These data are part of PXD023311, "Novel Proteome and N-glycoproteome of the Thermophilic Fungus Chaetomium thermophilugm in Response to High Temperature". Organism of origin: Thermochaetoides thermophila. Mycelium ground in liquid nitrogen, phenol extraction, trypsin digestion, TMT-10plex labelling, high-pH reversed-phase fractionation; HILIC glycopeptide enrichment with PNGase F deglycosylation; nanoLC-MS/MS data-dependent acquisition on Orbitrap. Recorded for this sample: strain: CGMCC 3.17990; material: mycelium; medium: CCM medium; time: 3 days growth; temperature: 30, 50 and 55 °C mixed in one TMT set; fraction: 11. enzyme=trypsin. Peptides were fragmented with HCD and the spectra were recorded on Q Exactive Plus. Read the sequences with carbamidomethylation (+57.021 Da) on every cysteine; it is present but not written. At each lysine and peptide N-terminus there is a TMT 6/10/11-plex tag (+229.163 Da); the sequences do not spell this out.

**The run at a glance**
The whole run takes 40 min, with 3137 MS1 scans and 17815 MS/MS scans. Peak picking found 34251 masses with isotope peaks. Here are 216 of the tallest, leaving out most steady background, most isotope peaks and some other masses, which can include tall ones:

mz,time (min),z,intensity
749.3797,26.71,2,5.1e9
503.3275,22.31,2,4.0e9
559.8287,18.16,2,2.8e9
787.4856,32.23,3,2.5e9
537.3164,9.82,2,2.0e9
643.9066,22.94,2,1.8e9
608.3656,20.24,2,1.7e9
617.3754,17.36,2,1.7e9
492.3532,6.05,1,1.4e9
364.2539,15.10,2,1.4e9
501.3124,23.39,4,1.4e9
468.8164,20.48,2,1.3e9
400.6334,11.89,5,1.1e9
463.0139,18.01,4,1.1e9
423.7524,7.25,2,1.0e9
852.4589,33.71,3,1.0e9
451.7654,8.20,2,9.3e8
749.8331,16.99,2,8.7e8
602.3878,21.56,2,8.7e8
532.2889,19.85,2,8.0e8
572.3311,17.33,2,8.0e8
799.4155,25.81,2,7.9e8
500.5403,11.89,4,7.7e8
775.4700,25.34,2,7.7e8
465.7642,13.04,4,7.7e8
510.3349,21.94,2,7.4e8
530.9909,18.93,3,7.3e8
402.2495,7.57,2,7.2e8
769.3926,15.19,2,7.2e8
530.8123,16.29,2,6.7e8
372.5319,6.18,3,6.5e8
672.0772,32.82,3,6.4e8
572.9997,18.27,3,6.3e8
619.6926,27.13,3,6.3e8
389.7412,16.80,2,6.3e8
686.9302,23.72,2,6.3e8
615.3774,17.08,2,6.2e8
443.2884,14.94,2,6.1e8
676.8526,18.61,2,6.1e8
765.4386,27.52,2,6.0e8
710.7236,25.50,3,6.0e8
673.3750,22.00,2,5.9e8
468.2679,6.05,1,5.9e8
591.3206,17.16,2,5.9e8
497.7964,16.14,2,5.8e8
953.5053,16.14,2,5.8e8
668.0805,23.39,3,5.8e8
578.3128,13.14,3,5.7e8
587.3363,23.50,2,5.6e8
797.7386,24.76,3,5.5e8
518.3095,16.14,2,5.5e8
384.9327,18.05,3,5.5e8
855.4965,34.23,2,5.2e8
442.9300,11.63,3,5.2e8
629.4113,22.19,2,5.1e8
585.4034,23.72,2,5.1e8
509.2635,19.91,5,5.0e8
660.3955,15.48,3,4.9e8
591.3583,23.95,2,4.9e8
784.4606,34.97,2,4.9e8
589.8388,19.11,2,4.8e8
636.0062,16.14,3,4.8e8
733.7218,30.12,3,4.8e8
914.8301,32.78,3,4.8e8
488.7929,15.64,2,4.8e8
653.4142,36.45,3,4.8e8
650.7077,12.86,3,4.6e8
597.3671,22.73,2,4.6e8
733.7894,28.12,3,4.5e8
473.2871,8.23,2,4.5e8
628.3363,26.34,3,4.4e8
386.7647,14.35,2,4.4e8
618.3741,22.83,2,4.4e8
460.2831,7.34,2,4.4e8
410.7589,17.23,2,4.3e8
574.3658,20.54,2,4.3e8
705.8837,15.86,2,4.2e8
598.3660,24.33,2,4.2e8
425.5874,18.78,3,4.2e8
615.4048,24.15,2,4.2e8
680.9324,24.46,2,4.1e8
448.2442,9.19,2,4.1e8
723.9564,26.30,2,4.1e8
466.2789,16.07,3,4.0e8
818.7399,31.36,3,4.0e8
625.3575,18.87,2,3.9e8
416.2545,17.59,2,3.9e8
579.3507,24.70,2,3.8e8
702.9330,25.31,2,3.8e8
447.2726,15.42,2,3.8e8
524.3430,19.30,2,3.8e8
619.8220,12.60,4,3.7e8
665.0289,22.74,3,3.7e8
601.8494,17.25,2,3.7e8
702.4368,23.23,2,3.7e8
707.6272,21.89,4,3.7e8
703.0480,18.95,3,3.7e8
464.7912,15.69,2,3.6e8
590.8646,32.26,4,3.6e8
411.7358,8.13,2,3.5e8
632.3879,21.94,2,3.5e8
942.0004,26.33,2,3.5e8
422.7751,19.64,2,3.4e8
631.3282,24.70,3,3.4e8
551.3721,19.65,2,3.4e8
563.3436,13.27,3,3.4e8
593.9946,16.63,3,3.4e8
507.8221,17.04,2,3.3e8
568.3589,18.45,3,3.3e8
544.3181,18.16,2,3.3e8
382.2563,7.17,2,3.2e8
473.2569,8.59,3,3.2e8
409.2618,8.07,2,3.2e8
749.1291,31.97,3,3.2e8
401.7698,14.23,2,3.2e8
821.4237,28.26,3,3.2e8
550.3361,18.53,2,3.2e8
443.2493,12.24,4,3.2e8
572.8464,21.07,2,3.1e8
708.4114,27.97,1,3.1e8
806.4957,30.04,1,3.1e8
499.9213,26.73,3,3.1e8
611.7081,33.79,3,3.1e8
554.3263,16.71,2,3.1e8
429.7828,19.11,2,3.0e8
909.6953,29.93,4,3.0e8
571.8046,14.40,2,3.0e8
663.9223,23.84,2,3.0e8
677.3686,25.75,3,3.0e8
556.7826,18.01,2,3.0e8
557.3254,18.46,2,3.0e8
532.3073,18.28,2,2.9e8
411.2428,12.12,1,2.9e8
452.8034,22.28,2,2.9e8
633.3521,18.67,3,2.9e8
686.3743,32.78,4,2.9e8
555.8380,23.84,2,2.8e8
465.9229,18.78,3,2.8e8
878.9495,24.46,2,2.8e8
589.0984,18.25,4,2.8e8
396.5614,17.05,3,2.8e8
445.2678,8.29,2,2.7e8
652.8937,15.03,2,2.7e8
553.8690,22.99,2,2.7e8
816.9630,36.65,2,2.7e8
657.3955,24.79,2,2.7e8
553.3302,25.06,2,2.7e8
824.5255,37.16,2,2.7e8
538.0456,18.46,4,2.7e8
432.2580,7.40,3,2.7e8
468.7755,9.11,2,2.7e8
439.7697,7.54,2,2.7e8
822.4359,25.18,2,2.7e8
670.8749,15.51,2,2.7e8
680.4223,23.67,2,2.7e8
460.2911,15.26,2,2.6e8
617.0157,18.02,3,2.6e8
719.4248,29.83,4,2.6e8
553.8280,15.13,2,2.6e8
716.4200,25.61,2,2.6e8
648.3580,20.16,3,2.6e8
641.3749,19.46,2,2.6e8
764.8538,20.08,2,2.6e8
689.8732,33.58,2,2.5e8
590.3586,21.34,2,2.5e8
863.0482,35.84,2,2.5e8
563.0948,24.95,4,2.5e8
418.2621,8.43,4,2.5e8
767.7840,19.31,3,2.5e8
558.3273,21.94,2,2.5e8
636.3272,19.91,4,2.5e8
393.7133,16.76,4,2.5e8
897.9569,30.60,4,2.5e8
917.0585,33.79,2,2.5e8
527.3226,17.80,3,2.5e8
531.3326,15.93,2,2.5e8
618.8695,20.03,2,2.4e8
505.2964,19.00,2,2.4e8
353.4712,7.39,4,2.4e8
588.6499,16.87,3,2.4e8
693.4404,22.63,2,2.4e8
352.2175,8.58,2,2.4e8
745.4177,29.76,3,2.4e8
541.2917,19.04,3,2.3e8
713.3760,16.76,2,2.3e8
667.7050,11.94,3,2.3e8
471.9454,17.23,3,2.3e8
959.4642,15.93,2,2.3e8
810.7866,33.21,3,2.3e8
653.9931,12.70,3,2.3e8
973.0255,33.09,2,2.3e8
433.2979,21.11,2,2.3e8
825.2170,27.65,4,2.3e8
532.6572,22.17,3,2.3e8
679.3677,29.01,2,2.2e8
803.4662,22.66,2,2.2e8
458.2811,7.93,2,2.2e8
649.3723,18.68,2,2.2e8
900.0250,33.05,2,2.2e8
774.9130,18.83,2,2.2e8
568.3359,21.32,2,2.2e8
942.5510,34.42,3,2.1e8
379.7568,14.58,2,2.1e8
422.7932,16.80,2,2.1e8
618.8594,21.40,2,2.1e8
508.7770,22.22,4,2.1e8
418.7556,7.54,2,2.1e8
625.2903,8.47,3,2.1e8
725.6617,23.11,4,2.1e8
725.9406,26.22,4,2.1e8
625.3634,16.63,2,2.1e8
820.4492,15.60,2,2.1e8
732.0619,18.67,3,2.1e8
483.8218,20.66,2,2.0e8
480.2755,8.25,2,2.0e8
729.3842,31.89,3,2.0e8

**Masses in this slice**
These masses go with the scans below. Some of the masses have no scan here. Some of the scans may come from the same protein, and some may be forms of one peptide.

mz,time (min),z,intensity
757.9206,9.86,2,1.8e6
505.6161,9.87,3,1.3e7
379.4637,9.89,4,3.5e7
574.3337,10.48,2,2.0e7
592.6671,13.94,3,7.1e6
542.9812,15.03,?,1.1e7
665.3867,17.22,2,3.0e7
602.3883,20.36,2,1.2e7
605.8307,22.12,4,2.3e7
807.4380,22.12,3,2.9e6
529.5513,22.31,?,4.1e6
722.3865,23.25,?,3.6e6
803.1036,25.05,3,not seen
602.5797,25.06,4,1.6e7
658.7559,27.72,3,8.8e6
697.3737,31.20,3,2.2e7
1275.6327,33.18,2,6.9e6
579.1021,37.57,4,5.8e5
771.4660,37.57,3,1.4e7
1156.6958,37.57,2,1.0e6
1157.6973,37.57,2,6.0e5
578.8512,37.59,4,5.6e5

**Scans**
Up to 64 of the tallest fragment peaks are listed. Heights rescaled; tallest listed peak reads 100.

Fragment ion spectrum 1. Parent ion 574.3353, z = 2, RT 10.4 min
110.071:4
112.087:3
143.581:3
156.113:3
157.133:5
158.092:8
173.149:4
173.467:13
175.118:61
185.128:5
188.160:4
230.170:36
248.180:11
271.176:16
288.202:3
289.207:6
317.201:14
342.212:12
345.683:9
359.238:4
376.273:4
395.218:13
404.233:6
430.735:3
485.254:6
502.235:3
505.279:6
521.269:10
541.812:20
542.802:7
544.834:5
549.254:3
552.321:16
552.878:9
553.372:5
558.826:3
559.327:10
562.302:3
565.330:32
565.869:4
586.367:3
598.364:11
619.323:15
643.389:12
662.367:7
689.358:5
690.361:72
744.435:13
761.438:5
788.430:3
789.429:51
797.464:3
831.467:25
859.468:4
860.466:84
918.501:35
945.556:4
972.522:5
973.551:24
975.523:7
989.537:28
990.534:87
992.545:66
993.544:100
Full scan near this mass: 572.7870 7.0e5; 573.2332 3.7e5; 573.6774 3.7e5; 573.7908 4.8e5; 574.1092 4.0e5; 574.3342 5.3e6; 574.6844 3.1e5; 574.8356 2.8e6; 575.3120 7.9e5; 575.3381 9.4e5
Fragment assignments: 175.118 (y1 +R), 288.202 (y2 +I), 359.238 (y3 +A), 586.367 (y6 +GAV), 643.389 (y7 +G), 744.435 (y8 +T), 831.467 (y9 +S), 317.201 (b1 +S), 404.233 (b2 +S), 505.279 (b3 +T), 562.302 (b4 +G), 619.323 (b5 +G), 690.361 (b6 +A), 789.429 (b7 +V), 860.466 (b8 +A), 973.551 (b9 +I), 158.092 (y1-NH3), 271.176 (y2-NH3), 342.212 (y3-NH3), 289.207 (a1), 662.367 (a6), 761.438 (a7), 945.556 (a9), 565.330 (p-H2O++), 157.133 (internal AI-CO), 185.128 (internal AI), 112.087 (Imm-R-NH3), 230.170 (tag ion)
Interpretation: SSTGGAVAIR [confident]
Source protein: DNA replication licensing factor MCM5 (CTHT_0028550, G0S7R5, Chaetomium thermophilum)

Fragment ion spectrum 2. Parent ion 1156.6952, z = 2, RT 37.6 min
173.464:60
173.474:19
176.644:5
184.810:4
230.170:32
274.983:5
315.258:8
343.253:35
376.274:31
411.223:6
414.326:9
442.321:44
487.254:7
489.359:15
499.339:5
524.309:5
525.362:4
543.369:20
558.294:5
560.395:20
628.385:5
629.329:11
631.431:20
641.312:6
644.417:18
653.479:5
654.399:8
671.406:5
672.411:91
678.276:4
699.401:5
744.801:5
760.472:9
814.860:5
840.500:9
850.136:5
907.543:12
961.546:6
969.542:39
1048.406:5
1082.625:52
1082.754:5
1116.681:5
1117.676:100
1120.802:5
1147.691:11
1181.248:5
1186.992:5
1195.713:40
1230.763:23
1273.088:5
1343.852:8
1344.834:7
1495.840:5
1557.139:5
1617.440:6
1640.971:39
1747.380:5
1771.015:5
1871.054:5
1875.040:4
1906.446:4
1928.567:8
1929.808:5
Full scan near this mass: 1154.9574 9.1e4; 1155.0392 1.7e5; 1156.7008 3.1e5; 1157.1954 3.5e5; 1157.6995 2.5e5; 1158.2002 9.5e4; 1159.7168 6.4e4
Fragment assignments: 376.274 (y1 +K), 489.359 (y2 +L), 560.395 (y3 +A), 631.431 (y4 +A), 760.472 (y5 +E), 907.543 (y6 +F), 1117.676 (y8 +PL), 1230.763 (y9 +I), 1343.852 (y10 +I), 1640.971 (y13 +PAE), 1871.054 (y15 +TE), 343.253 (b1 +L), 442.321 (b2 +V), 543.369 (b3 +T), 672.411 (b4 +E), 840.500 (b6 +PA), 969.542 (b7 +E), 1082.625 (b8 +I), 1195.713 (b9 +I), 525.362 (b3-H2O), 654.399 (b4-H2O), 315.258 (a1), 414.326 (a2), 644.417 (a4), 1147.691 (p-H2O++), 411.223 (internal PAEI), 487.254 (internal PLFE), 524.309 (internal PAEII), 558.294 (internal PLFEA), 629.329 (internal PLFEAA), 230.170 (tag ion)
Interpretation: LVTEPAEIIPLFEAALK [confident]
Source protein: DNA replication licensing factor MCM5 (CTHT_0028550, G0S7R5, Chaetomium thermophilum)

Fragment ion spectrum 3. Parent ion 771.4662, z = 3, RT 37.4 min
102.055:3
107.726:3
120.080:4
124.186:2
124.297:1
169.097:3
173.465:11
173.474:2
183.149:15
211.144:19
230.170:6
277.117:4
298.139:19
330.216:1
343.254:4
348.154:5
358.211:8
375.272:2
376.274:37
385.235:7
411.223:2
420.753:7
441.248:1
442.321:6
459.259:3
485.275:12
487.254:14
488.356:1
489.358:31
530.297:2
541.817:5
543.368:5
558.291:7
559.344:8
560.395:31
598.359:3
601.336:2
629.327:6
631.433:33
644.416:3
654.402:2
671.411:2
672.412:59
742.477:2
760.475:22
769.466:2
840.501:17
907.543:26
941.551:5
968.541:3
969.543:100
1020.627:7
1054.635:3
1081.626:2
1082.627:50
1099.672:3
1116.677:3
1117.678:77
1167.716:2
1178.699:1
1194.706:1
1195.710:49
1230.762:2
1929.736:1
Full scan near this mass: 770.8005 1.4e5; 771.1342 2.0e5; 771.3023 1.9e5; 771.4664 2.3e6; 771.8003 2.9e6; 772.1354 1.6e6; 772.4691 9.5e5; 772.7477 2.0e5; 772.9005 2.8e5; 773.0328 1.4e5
Same neutral mass as scan 2, in a different charge state and at about the same time. Shared peaks include scan 2's y1, y2, y3, y4, y5, y6, y8 and y9.
Fragment assignments: 376.274 (y1 +K), 489.358 (y2 +L), 560.395 (y3 +A), 631.433 (y4 +A), 760.475 (y5 +E), 907.543 (y6 +F), 1020.627 (y7 +L), 1117.678 (y8 +P), 559.344 (y8++), 1230.762 (y9 +I), 343.254 (b1 +L), 442.321 (b2 +V), 543.368 (b3 +T), 672.412 (b4 +E), 769.466 (b5 +P), 840.501 (b6 +A), 969.543 (b7 +E), 1082.627 (b8 +I), 1195.710 (b9 +I), 1099.672 (y8-H2O), 654.402 (b4-H2O), 644.416 (a4), 941.551 (a7), 1054.635 (a8), 1167.716 (a9), 169.097 (internal PA), 183.149 (internal IP-CO), 211.144 (internal IP), 277.117 (internal FE), 298.139 (internal EPA), 348.154 (internal FEA), 358.211 (internal PLF), 411.223 (internal PAEI), 487.254 (internal PLFE), 558.291 (internal PLFEA), 629.327 (internal PLFEAA), 102.055 (Imm-E), 120.080 (Imm-F), 230.170 (tag ion)
Interpretation: LVTEPAEIIPLFEAALK [confident]
Source protein: DNA replication licensing factor MCM5 (CTHT_0028550, G0S7R5, Chaetomium thermophilum)

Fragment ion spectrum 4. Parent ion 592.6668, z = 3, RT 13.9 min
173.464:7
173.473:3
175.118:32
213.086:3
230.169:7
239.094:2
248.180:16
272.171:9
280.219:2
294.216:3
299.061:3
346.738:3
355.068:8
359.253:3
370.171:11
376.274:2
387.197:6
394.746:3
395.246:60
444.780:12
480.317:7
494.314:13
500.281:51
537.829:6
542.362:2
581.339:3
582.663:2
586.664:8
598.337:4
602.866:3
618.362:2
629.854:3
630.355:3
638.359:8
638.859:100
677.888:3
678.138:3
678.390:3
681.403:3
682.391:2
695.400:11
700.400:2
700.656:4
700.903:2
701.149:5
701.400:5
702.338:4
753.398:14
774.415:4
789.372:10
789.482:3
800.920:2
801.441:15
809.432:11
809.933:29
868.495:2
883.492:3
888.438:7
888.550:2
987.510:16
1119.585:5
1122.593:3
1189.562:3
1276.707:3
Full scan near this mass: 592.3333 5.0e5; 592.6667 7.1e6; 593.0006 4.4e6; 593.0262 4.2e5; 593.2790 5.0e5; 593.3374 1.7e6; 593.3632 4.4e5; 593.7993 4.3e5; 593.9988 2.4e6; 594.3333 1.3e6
Fragment assignments: 175.118 (y1 +R), 387.197 (y3 +PD), 500.281 (y4 +L), 702.338 (y6 +SD), 789.372 (y7 +S), 888.438 (y8 +V), 987.510 (y9 +V), 1189.562 (y11 +SD), 294.216 (b1++ +K), 789.482 (b3 +SD), 395.246 (b3++), 888.550 (b4 +V), 444.780 (b4++), 494.314 (b5++ +V), 537.829 (b6++ +S), 581.339 (b7++ +S), 1276.707 (b8 +D), 638.859 (b8++), 695.400 (b9++ +L), 801.441 (b11++ +PD), 370.171 (y3-NH3), 629.854 (b8-H2O++), 586.664 (p-H2O+++), 213.086 (internal PD), 230.169 (tag ion), 630.355 (b8-H2O++ M+1)
Interpretation: KSDVVSSDLPDR [confident]
Source protein: Uncharacterized protein (CTHT_0046680, G0S9Q0, Chaetomium thermophilum)

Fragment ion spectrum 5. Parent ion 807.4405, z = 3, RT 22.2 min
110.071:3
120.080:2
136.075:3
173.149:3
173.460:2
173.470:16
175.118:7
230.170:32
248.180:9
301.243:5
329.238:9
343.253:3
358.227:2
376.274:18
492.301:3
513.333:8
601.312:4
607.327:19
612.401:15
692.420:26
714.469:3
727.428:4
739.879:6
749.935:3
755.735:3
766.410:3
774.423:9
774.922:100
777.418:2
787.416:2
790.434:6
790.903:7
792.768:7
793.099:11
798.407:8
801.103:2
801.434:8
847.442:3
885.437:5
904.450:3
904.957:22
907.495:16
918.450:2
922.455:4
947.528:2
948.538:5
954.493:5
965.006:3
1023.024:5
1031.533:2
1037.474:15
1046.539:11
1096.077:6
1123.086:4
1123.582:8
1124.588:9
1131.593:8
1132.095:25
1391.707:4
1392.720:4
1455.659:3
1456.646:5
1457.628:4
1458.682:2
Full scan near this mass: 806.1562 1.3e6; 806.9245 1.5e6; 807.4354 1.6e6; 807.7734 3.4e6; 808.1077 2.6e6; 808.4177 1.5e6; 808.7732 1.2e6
Fragment assignments: 376.274 (y1 +K), 513.333 (y2 +H), 612.401 (y3 +V), 727.428 (y4 +D), 692.420 (y8++), 749.935 (y9++ +D), 907.495 (y11++ +WE), 965.006 (y12++ +D), 1046.539 (y13++ +Y), 329.238 (b1 +V), 492.301 (b2 +Y), 607.327 (b3 +D), 922.455 (b5 +WE), 1037.474 (b6 +D), 790.903 (b9++ +GKE), 847.442 (b10++ +L), 904.957 (b11++ +D), 954.493 (b12++ +V), 1023.024 (b13++ +H), 301.243 (a1), 801.434 (p-H2O+++), 110.071 (Imm-H), 136.075 (Imm-Y), 230.170 (tag ion)
Interpretation: VYDWEDGKELDVHK [confident]
Source protein: Serine-threonine kinase receptor-associated protein (CTHT_0004040, G0RZS7, Chaetomium thermophilum)

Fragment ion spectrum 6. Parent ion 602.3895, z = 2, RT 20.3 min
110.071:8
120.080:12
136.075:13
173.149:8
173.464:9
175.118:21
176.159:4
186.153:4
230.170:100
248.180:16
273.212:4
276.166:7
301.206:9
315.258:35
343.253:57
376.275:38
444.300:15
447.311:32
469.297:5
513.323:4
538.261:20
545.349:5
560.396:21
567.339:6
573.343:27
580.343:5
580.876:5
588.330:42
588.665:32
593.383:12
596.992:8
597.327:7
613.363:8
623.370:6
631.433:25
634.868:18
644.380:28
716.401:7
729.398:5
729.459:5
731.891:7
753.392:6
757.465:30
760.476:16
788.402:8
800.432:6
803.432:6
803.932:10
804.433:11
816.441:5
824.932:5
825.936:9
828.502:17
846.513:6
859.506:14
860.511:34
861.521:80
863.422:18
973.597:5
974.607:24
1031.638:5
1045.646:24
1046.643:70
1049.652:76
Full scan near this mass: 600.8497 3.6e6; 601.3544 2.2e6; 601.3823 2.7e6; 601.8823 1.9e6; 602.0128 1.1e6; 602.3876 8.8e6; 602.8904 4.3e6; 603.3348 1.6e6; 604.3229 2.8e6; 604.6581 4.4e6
Fragment assignments: 376.275 (y1 +K), 447.311 (y2 +A), 560.396 (y3 +L), 631.433 (y4 +A), 760.476 (y5 +E), 861.521 (y6 +T), 343.253 (b1 +I), 444.300 (b2 +T), 573.343 (b3 +E), 644.380 (b4 +A), 757.465 (b5 +L), 828.502 (b6 +A), 315.258 (a1), 545.349 (a3), 593.383 (p-H2O++), 230.170 (tag ion)
Interpretation: ITEALAK [confident]
Source protein: DNA replication licensing factor MCM5 (CTHT_0028550, G0S7R5, Chaetomium thermophilum)

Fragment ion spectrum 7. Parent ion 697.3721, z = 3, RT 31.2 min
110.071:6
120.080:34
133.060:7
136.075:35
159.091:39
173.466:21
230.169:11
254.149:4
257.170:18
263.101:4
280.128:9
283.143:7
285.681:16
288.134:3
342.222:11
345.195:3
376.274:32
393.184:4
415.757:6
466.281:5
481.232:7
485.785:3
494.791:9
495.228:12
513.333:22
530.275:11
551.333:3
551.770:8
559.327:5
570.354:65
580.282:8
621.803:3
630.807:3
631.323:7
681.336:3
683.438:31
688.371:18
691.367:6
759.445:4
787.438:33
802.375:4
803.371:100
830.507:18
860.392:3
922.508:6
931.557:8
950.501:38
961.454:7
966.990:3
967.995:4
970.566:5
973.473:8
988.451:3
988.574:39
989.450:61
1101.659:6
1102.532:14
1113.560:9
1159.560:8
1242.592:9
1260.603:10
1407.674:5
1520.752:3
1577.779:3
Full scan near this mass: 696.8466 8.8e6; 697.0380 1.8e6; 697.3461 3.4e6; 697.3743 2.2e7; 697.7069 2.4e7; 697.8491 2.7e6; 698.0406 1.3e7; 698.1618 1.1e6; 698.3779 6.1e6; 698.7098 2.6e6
Fragment assignments: 376.274 (y1 +K), 513.333 (y2 +H), 257.170 (y2++), 570.354 (y3 +G), 285.681 (y3++), 683.438 (y4 +L), 342.222 (y4++), 830.507 (y5 +F), 415.757 (y5++), 931.557 (y6 +T), 466.281 (y6++), 988.574 (y7 +G), 494.791 (y7++), 1101.659 (y8 +I), 551.333 (y8++), 345.195 (b1 +D), 530.275 (b3 +GQ), 631.323 (b4 +T), 803.371 (b6 +GD), 989.450 (b7 +W), 1102.532 (b8 +I), 1159.560 (b9 +G), 1260.603 (b10 +T), 1407.674 (b11 +F), 1520.752 (b12 +L), 1577.779 (b13 +G), 970.566 (y7-H2O), 485.785 (y7-H2O++), 1242.592 (b10-H2O), 961.454 (a7), 691.367 (p-H2O+++), 110.071 (Imm-H), 120.080 (Imm-F), 159.091 (Imm-W), 230.169 (tag ion)
Interpretation: DGQTGDWIGTFLGHK [confident]
Source protein: Serine-threonine kinase receptor-associated protein (CTHT_0004040, G0RZS7, Chaetomium thermophilum)
Probably mixed in: TLDEVYYFN, charge 2, m/z 696.85; its peaks: 133.060 (y1), 280.128 (y2), 559.327 (b3), 688.371 (b4), 787.438 (b5), 950.501 (b6), 1113.560 (b7)

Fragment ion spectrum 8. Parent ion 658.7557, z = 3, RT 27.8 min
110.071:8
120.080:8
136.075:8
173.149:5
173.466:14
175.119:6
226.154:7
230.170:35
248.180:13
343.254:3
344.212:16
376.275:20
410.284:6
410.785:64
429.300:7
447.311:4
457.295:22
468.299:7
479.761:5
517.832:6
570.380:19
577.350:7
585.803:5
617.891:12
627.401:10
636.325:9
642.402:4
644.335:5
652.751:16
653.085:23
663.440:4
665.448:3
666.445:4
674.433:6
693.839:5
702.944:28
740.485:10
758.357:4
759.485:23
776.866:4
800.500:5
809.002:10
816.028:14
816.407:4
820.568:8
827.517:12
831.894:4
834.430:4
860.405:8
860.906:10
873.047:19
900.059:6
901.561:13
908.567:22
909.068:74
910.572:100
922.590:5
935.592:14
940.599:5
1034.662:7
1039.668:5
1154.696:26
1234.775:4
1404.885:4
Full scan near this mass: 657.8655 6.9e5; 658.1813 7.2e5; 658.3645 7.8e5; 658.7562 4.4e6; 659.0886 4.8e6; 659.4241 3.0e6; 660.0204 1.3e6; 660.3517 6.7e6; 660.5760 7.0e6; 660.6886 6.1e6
Fragment assignments: 376.275 (y1 +K), 820.568 (y3 +SK), 410.785 (y3++), 935.592 (y4 +D), 468.299 (y4++), 1034.662 (y5 +V), 517.832 (y5++), 1234.775 (y7 +SL), 617.891 (y7++), 674.433 (y8++ +L), 1404.885 (y9 +G), 702.944 (y9++), 759.485 (y10++ +L), 816.028 (y11++ +L), 344.212 (b1 +N), 457.295 (b2 +L), 570.380 (b3 +L), 627.401 (b4 +G), 740.485 (b5 +L), 827.517 (b6 +S), 940.599 (b7 +L), 1039.668 (b8 +V), 1154.696 (b9 +D), 922.590 (b7-H2O), 429.300 (a2), 652.751 (p-H2O+++), 653.085 (p-NH3+++), 230.170 (tag ion)
Interpretation: NLLGLSLVDSKK [confident]
Source protein: Uncharacterized protein (CTHT_0069760, G0SHE7, Chaetomium thermophilum)

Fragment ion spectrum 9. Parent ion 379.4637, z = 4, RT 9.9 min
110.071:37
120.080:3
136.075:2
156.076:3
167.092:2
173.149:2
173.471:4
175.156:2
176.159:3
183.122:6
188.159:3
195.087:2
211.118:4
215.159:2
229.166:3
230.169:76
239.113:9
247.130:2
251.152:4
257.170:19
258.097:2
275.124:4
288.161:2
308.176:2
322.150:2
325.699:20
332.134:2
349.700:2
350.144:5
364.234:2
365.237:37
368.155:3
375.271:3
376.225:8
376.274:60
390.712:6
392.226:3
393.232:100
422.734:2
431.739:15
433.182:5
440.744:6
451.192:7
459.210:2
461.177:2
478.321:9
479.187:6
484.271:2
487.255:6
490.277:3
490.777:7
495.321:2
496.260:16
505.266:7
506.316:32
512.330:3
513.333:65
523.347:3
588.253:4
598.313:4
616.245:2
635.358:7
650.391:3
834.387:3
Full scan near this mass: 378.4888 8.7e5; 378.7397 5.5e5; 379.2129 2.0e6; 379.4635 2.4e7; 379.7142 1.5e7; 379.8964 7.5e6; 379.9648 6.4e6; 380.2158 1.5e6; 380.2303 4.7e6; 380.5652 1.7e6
Fragment assignments: 376.274 (y1 +K), 513.333 (y2 +H), 257.170 (y2++), 650.391 (y3 +H), 325.699 (y3++), 376.225 (y4++ +T), 251.152 (y4+++), 440.744 (y5++ +E), 505.266 (y6++ +E), 393.232 (b1 +Y), 506.316 (b2 +L), 635.358 (b3 +E), 495.321 (y2-H2O), 431.739 (y5-H2O++), 496.260 (y6-H2O++), 365.237 (a1), 478.321 (a2), 211.118 (internal TH-CO), 239.113 (internal TH), 247.130 (internal HH-CO), 275.124 (internal HH), 350.144 (internal ETH-H2O), 368.155 (internal ETH), 110.071 (Imm-H), 136.075 (Imm-Y), 230.169 (tag ion)
Interpretation: YLEETHHK [confident]
Source protein: Putative mitochondrion protein (CTHT_0058180, G0SCR7, Chaetomium thermophilum)

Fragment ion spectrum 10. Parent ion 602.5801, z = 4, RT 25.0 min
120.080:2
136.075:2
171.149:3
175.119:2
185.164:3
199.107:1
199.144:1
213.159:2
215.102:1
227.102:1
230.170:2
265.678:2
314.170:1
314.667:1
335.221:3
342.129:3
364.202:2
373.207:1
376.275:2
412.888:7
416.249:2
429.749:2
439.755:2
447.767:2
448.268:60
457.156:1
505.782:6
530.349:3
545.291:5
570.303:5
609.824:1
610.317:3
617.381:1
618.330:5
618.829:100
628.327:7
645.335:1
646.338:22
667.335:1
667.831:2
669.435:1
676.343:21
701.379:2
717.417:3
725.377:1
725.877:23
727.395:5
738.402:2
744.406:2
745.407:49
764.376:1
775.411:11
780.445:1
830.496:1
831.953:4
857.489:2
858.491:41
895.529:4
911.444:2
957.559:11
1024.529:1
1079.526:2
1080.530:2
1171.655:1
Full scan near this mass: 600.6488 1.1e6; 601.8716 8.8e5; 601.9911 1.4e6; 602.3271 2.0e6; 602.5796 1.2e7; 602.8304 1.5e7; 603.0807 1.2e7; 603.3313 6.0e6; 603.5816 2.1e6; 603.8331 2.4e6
Fragment assignments: 175.119 (y1 +R), 669.435 (y3 +HK), 335.221 (y3++), 895.529 (y5 +PE), 448.268 (y5++), 505.782 (y6++ +D), 570.303 (y7++ +E), 618.829 (y8++ +P), 412.888 (y8+++), 676.343 (y9++ +D), 725.877 (y10++ +V), 775.411 (y11++ +V), 831.953 (y12++ +L), 416.249 (b1 +W), 545.291 (b2 +E), 646.338 (b3 +T), 745.407 (b4 +V), 858.491 (b5 +L), 957.559 (b6 +V), 1171.655 (b8 +VD), 439.755 (y5-NH3++), 609.824 (y8-H2O++), 610.317 (y8-NH3++), 667.335 (y9-H2O++), 667.831 (y9-NH3++), 628.327 (b3-H2O), 727.395 (b4-H2O), 717.417 (a4), 830.496 (a5), 171.149 (internal VV-CO), 185.164 (internal VL-CO), 199.107 (internal PE-CO), 199.144 (internal VV), 213.159 (internal VL), 215.102 (internal VD), 227.102 (internal PE), 314.170 (internal VVD), 342.129 (internal DPE), 457.156 (internal DPED), 230.170 (tag ion)
Interpretation: WETVLVVDPEDPEHKR [confident]
Source protein: Putative mitochondrion protein (CTHT_0058180, G0SCR7, Chaetomium thermophilum)

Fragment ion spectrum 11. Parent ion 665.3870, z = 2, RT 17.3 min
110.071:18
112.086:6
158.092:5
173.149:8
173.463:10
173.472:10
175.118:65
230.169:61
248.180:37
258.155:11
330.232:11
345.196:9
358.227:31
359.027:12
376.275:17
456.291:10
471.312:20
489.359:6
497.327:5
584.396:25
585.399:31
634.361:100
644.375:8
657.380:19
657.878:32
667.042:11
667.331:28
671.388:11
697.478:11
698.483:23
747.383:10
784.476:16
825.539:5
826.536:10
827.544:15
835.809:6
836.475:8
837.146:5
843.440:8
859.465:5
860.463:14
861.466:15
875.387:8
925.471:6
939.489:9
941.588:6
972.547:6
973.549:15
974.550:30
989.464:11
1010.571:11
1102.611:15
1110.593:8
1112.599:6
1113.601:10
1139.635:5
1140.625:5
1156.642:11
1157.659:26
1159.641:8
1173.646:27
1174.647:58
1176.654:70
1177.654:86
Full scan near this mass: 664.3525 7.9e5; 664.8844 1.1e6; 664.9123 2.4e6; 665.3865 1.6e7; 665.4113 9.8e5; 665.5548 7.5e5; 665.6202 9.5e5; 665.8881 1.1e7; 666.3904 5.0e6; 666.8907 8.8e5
Fragment assignments: 175.118 (y1 +R), 859.465 (y7), 972.547 (y8 +L), 358.227 (b1 +Q), 471.312 (b2 +L), 584.396 (b3 +L), 697.478 (b4 +I), 825.539 (b5 +Q), 158.092 (y1-NH3), 330.232 (a1), 112.086 (Imm-R-NH3), 230.169 (tag ion)
Interpretation: QLLIQNTDR [confident]
Source protein: Glutathione S-transferase kappa (CTHT_0002970, G0RZH4, Chaetomium thermophilum)

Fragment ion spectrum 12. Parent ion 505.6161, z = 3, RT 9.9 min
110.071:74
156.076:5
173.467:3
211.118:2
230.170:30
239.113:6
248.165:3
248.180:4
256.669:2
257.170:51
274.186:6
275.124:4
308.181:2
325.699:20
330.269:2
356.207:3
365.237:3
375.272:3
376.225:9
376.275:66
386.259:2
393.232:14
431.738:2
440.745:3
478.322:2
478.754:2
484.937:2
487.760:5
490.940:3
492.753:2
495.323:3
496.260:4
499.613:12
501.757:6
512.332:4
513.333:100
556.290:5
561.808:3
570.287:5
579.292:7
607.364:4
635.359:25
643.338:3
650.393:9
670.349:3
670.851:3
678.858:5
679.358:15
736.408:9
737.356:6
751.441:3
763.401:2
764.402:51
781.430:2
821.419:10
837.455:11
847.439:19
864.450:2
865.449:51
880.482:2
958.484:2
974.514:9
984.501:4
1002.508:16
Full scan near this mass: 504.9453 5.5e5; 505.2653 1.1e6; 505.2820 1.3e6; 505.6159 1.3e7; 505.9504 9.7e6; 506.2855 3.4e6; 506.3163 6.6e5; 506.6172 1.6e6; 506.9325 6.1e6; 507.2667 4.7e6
The same neutral mass as scan 9, in a different charge state and at about the same time. The peaks in common include that scan's b3, y1, y2, y2++, y3, y3++, y4++ and y5++.
Fragment assignments: 376.275 (y1 +K), 513.333 (y2 +H), 257.170 (y2++), 650.393 (y3 +H), 325.699 (y3++), 751.441 (y4 +T), 376.225 (y4++), 880.482 (y5 +E), 440.745 (y5++), 561.808 (y7++ +LE), 393.232 (b1 +Y), 635.359 (b3 +LE), 764.402 (b4 +E), 865.449 (b5 +T), 1002.508 (b6 +H), 501.757 (b6++), 570.287 (b7++ +H), 495.323 (y2-H2O), 431.738 (y5-H2O++), 496.260 (y6-H2O++), 847.439 (b5-H2O), 984.501 (b6-H2O), 492.753 (b6-H2O++), 365.237 (a1), 478.322 (a2), 607.364 (a3), 736.408 (a4), 837.455 (a5), 974.514 (a6), 499.613 (p-H2O+++), 211.118 (internal TH-CO), 239.113 (internal TH), 275.124 (internal HH), 110.071 (Imm-H), 230.170 (tag ion)
Interpretation: YLEETHHK [confident]
Source protein: Putative mitochondrion protein (CTHT_0058180, G0SCR7, Chaetomium thermophilum)

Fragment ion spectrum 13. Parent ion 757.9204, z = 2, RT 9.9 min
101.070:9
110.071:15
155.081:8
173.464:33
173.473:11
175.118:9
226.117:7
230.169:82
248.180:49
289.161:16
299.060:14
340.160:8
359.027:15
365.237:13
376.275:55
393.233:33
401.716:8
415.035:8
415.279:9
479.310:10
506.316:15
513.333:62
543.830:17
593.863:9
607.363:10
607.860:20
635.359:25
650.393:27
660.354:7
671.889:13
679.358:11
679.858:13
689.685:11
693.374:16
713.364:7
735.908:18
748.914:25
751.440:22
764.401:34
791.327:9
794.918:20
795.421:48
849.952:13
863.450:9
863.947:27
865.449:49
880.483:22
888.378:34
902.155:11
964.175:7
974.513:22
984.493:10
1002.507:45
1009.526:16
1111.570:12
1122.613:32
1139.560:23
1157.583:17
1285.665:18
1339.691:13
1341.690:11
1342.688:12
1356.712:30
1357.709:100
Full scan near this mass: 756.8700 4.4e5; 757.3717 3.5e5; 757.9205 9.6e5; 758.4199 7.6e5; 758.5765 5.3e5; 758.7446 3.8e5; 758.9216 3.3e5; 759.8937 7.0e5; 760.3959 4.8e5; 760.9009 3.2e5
The same neutral mass as scan 12, at another charge and at about the same time. The peaks in common include scan 12's b4, b5, b6, y1, y2, y3, y4 and y5.
Fragment assignments: 376.275 (y1 +K), 513.333 (y2 +H), 650.393 (y3 +H), 751.440 (y4 +T), 880.483 (y5 +E), 1009.526 (y6 +E), 1122.613 (y7 +L), 393.233 (b1 +Y), 506.316 (b2 +L), 635.359 (b3 +E), 764.401 (b4 +E), 865.449 (b5 +T), 1002.507 (b6 +H), 1139.560 (b7 +H), 863.450 (y5-NH3), 984.493 (b6-H2O), 365.237 (a1), 607.363 (a3), 974.513 (a6), 1111.570 (a7), 748.914 (p-H2O++), 110.071 (Imm-H), 230.169 (tag ion)
Interpretation: YLEETHHK [confident]
Source protein: Putative mitochondrion protein (CTHT_0058180, G0SCR7, Chaetomium thermophilum)

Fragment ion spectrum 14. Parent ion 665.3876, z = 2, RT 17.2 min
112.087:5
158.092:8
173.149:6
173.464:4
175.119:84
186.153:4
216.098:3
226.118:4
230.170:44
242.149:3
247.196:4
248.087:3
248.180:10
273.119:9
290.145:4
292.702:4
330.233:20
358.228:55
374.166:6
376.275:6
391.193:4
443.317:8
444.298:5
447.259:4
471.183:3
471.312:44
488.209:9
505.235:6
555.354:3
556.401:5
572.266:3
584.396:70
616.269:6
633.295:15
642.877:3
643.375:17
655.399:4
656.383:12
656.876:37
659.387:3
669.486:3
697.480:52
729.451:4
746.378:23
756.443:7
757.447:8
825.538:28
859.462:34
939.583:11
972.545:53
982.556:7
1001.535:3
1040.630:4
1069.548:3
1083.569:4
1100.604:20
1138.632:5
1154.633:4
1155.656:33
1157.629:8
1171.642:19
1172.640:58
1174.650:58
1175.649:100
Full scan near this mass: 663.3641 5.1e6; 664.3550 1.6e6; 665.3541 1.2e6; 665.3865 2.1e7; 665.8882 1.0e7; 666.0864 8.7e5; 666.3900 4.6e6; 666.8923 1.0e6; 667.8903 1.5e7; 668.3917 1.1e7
Same precursor as scan 11 and at about the same time. Recurring here: that scan's b1, b2, b3, b4, b5, y1, y7 and y8.
Fragment assignments: 175.119 (y1 +R), 290.145 (y2 +D), 391.193 (y3 +T), 505.235 (y4 +N), 633.295 (y5 +Q), 746.378 (y6 +I), 859.462 (y7 +L), 972.545 (y8 +L), 358.228 (b1 +Q), 471.312 (b2 +L), 584.396 (b3 +L), 697.480 (b4 +I), 825.538 (b5 +Q), 939.583 (b6 +N), 1040.630 (b7 +T), 1155.656 (b8 +D), 158.092 (y1-NH3), 273.119 (y2-NH3), 374.166 (y3-NH3), 488.209 (y4-NH3), 616.269 (y5-NH3), 1138.632 (b8-NH3), 330.233 (a1), 443.317 (a2), 556.401 (a3), 669.486 (a4), 656.383 (p-H2O++), 656.876 (p-NH3++), 216.098 (internal NT), 242.149 (internal IQ), 112.087 (Imm-R-NH3), 230.170 (tag ion)
Interpretation: QLLIQNTDR [confident]
Source protein: Glutathione S-transferase kappa (CTHT_0002970, G0RZH4, Chaetomium thermophilum)

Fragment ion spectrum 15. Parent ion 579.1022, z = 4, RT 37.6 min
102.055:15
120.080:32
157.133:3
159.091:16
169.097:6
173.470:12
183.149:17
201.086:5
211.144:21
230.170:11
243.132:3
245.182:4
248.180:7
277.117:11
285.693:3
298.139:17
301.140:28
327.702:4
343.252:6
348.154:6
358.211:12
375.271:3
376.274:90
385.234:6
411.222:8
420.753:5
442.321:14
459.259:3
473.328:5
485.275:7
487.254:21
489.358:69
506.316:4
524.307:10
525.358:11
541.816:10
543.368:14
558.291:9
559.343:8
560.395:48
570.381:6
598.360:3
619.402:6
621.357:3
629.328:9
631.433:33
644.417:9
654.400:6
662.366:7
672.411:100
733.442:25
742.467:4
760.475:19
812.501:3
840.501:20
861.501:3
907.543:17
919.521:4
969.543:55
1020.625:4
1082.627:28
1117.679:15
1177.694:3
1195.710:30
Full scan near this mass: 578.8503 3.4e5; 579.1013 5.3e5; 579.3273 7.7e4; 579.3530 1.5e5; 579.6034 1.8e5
Fragment assignments: 376.274 (y1 +K), 489.358 (y2 +L), 245.182 (y2++), 560.395 (y3 +A), 631.433 (y4 +A), 760.475 (y5 +E), 907.543 (y6 +F), 1020.625 (y7 +L), 1117.679 (y8 +P), 559.343 (y8++), 343.252 (b1 +L), 442.321 (b2 +V), 543.368 (b3 +T), 672.411 (b4 +E), 840.501 (b6 +PA), 969.543 (b7 +E), 1082.627 (b8 +I), 1195.710 (b9 +I), 742.467 (y5-H2O), 525.358 (b3-H2O), 654.400 (b4-H2O), 1177.694 (b9-H2O), 644.417 (a4), 812.501 (a6), 169.097 (internal PA), 183.149 (internal IP-CO), 201.086 (internal AE), 211.144 (internal IP), 243.132 (internal EI), 277.117 (internal FE), 298.139 (internal EPA), 348.154 (internal FEA), 358.211 (internal PLF), 411.222 (internal PAEI), 487.254 (internal PLFE), 524.307 (internal PAEII), 558.291 (internal PLFEA), 621.357 (internal PAEIIP), 629.328 (internal PLFEAA), 102.055 (Imm-E), 120.080 (Imm-F), 230.170 (tag ion)
Interpretation: LVTEPAEIIPLFEAALK isolated at M+1 [confident]
Source protein: DNA replication licensing factor MCM5 (CTHT_0028550, G0S7R5, Chaetomium thermophilum)

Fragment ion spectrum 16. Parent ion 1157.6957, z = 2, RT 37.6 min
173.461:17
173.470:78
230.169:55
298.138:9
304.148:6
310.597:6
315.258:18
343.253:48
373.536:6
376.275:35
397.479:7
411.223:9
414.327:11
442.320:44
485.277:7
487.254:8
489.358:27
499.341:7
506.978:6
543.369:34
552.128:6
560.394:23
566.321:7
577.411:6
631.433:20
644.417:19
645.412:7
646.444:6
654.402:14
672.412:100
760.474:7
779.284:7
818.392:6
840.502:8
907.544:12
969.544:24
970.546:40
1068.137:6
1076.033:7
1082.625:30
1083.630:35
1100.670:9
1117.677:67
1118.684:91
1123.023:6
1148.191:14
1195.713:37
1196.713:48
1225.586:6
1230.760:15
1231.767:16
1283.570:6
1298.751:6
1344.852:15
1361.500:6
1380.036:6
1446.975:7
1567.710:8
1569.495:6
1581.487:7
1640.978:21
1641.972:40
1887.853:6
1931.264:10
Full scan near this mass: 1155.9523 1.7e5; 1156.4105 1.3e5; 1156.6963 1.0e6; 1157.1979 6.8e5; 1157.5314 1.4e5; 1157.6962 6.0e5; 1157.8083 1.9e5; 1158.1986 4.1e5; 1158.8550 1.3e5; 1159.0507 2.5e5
Fragment assignments: 376.275 (y1 +K), 489.358 (y2 +L), 560.394 (y3 +A), 631.433 (y4 +A), 760.474 (y5 +E), 907.544 (y6 +F), 1117.677 (y8 +PL), 1230.760 (y9 +I), 1640.978 (y13), 343.253 (b1 +L), 442.320 (b2 +V), 543.369 (b3 +T), 672.412 (b4 +E), 840.502 (b6 +PA), 969.544 (b7 +E), 1082.625 (b8 +I), 1195.713 (b9 +I), 654.402 (b4-H2O), 315.258 (a1), 414.327 (a2), 644.417 (a4), 1148.191 (p-NH3++), 298.138 (internal EPA), 411.223 (internal PAEI), 487.254 (internal PLFE), 230.169 (tag ion), 970.546 (b7 M+1), 1083.630 (b8 M+1), 1118.684 (y8 M+1), 1196.713 (b9 M+1), 1231.767 (y9 M+1), 1641.972 (y13 M+1)
Interpretation: LVTEPAEIIPLFEAALK isolated at M+2 [confident]
Source protein: DNA replication licensing factor MCM5 (CTHT_0028550, G0S7R5, Chaetomium thermophilum)

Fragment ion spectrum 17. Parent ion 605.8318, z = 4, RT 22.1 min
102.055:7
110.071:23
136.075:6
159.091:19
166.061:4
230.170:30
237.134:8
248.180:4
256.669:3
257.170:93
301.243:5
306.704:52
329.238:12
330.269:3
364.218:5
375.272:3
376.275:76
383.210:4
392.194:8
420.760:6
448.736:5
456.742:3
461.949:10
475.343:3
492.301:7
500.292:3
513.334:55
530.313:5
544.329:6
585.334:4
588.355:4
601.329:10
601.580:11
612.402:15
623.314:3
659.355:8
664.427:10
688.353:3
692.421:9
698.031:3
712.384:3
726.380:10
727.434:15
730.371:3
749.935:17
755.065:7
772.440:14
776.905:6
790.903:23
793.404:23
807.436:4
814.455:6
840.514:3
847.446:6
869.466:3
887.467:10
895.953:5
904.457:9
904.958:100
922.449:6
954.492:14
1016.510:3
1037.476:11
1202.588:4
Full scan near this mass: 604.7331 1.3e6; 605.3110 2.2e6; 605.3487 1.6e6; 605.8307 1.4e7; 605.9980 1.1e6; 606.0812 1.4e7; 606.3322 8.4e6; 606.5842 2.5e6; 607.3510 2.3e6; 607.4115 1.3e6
The same neutral mass as scan 5, in a different charge state and at about the same time. Shared peaks include scan 5's b11++, b12++, y1, y2, y3, y4, y8++ and y9++.
Fragment assignments: 376.275 (y1 +K), 513.334 (y2 +H), 257.170 (y2++), 612.402 (y3 +V), 306.704 (y3++), 727.434 (y4 +D), 364.218 (y4++), 840.514 (y5 +L), 420.760 (y5++), 692.421 (y8++ +GKE), 461.949 (y8+++), 749.935 (y9++ +D), 500.292 (y9+++), 814.455 (y10++ +E), 698.031 (y13+++ +YDW), 329.238 (b1 +V), 492.301 (b2 +Y), 793.404 (b4 +DW), 922.449 (b5 +E), 1037.476 (b6 +D), 726.380 (b8++ +GK), 790.903 (b9++ +E), 847.446 (b10++ +L), 904.958 (b11++ +D), 954.492 (b12++ +V), 895.953 (b11-H2O++), 301.243 (a1), 601.329 (p-H2O++++), 601.580 (p-NH3++++), 807.436 (p+++), 237.134 (internal VH), 530.313 (internal DGK), 544.329 (internal GKE), 659.355 (internal EDGK), 102.055 (Imm-E), 110.071 (Imm-H), 136.075 (Imm-Y), 159.091 (Imm-W), 230.170 (tag ion)
Interpretation: VYDWEDGKELDVHK [confident]
Source protein: Serine-threonine kinase receptor-associated protein (CTHT_0004040, G0RZS7, Chaetomium thermophilum)

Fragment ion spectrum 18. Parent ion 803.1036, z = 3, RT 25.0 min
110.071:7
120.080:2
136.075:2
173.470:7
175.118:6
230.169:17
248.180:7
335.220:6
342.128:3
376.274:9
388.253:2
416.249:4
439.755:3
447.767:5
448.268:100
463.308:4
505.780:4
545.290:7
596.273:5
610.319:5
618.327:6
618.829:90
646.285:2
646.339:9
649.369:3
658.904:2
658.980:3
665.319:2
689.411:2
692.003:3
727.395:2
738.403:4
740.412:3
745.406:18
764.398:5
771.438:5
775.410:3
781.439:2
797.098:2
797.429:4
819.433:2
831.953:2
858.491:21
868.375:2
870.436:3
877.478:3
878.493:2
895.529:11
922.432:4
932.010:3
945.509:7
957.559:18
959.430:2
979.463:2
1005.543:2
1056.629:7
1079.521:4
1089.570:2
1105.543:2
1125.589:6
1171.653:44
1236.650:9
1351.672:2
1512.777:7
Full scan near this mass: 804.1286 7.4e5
The same neutral mass as scan 10, in a different charge state and at about the same time. Recurring here: scan 10's y1, y3++, y5, y5++, y6++, y8++, y11++ and y12++.
Fragment assignments: 175.118 (y1 +R), 335.220 (y3++ +HK), 895.529 (y5 +PE), 448.268 (y5++), 505.780 (y6++ +D), 1236.650 (y8 +PE), 618.829 (y8++), 1351.672 (y9 +D), 775.410 (y11++ +VV), 831.953 (y12++ +L), 932.010 (y14++ +TV), 416.249 (b1 +W), 545.290 (b2 +E), 646.339 (b3 +T), 745.406 (b4 +V), 858.491 (b5 +L), 957.559 (b6 +V), 1056.629 (b7 +V), 1171.653 (b8 +D), 1512.777 (b11 +PED), 439.755 (y5-NH3++), 610.319 (y8-NH3++), 727.395 (b4-H2O), 388.253 (a1), 797.098 (p-H2O+++), 797.429 (p-NH3+++), 342.128 (internal DPE), 110.071 (Imm-H), 230.169 (tag ion)
Interpretation: WETVLVVDPEDPEHKR [confident]
Source protein: Putative mitochondrion protein (CTHT_0058180, G0SCR7, Chaetomium thermophilum)

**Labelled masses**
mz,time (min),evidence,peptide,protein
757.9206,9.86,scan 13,YLEETHHK,Putative mitochondrion protein (G0SCR7)
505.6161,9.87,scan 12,YLEETHHK,Putative mitochondrion protein (G0SCR7)
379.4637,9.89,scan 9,YLEETHHK,Putative mitochondrion protein (G0SCR7)
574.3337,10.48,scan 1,SSTGGAVAIR,DNA replication licensing factor MCM5 (G0S7R5)
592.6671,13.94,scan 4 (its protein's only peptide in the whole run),KSDVVSSDLPDR,Uncharacterized protein (G0S9Q0) (rests on one peptide)
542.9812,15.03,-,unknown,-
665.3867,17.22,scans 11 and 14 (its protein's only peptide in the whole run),QLLIQNTDR,Glutathione S-transferase kappa (G0RZH4) (rests on one peptide)
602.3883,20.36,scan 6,ITEALAK,DNA replication licensing factor MCM5 (G0S7R5)
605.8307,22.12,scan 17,VYDWEDGKELDVHK,Serine-threonine kinase receptor-associated protein (G0RZS7)
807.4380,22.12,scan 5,VYDWEDGKELDVHK,Serine-threonine kinase receptor-associated protein (G0RZS7)
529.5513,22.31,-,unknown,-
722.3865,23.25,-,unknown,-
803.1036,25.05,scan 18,WETVLVVDPEDPEHKR,Putative mitochondrion protein (G0SCR7)
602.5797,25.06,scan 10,WETVLVVDPEDPEHKR,Putative mitochondrion protein (G0SCR7)
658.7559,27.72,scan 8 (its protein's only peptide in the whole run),NLLGLSLVDSKK,Uncharacterized protein (G0SHE7) (rests on one peptide)
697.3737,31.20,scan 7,DGQTGDWIGTFLGHK,Serine-threonine kinase receptor-associated protein (G0RZS7)
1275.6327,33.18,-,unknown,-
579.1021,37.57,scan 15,LVTEPAEIIPLFEAALK isolated at M+1,DNA replication licensing factor MCM5 (G0S7R5)
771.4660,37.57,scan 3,LVTEPAEIIPLFEAALK,DNA replication licensing factor MCM5 (G0S7R5)
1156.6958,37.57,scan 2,LVTEPAEIIPLFEAALK,DNA replication licensing factor MCM5 (G0S7R5)
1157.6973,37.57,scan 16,LVTEPAEIIPLFEAALK isolated at M+2,DNA replication licensing factor MCM5 (G0S7R5)
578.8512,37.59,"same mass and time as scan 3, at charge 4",LVTEPAEIIPLFEAALK,DNA replication licensing factor MCM5 (G0S7R5)

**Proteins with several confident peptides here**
- Scans 1, 2, 3, 6, 15 and 16: 3 peptides of DNA replication licensing factor MCM5 (CTHT_0028550, G0S7R5, Chaetomium thermophilum). These scans cover residues 78-94, 270-279 and 583-589 of its 702 residues.
- Scans 5, 7 and 17: 2 peptides of Serine-threonine kinase receptor-associated protein (CTHT_0004040, G0RZS7, Chaetomium thermophilum). These scans cover residues 50-64 and 291-304 of its 354 residues.
- Scans 9, 10, 12, 13 and 18: 2 peptides of Putative mitochondrion protein (CTHT_0058180, G0SCR7, Chaetomium thermophilum). These scans cover residues 86-93 and 180-195 of its 240 residues.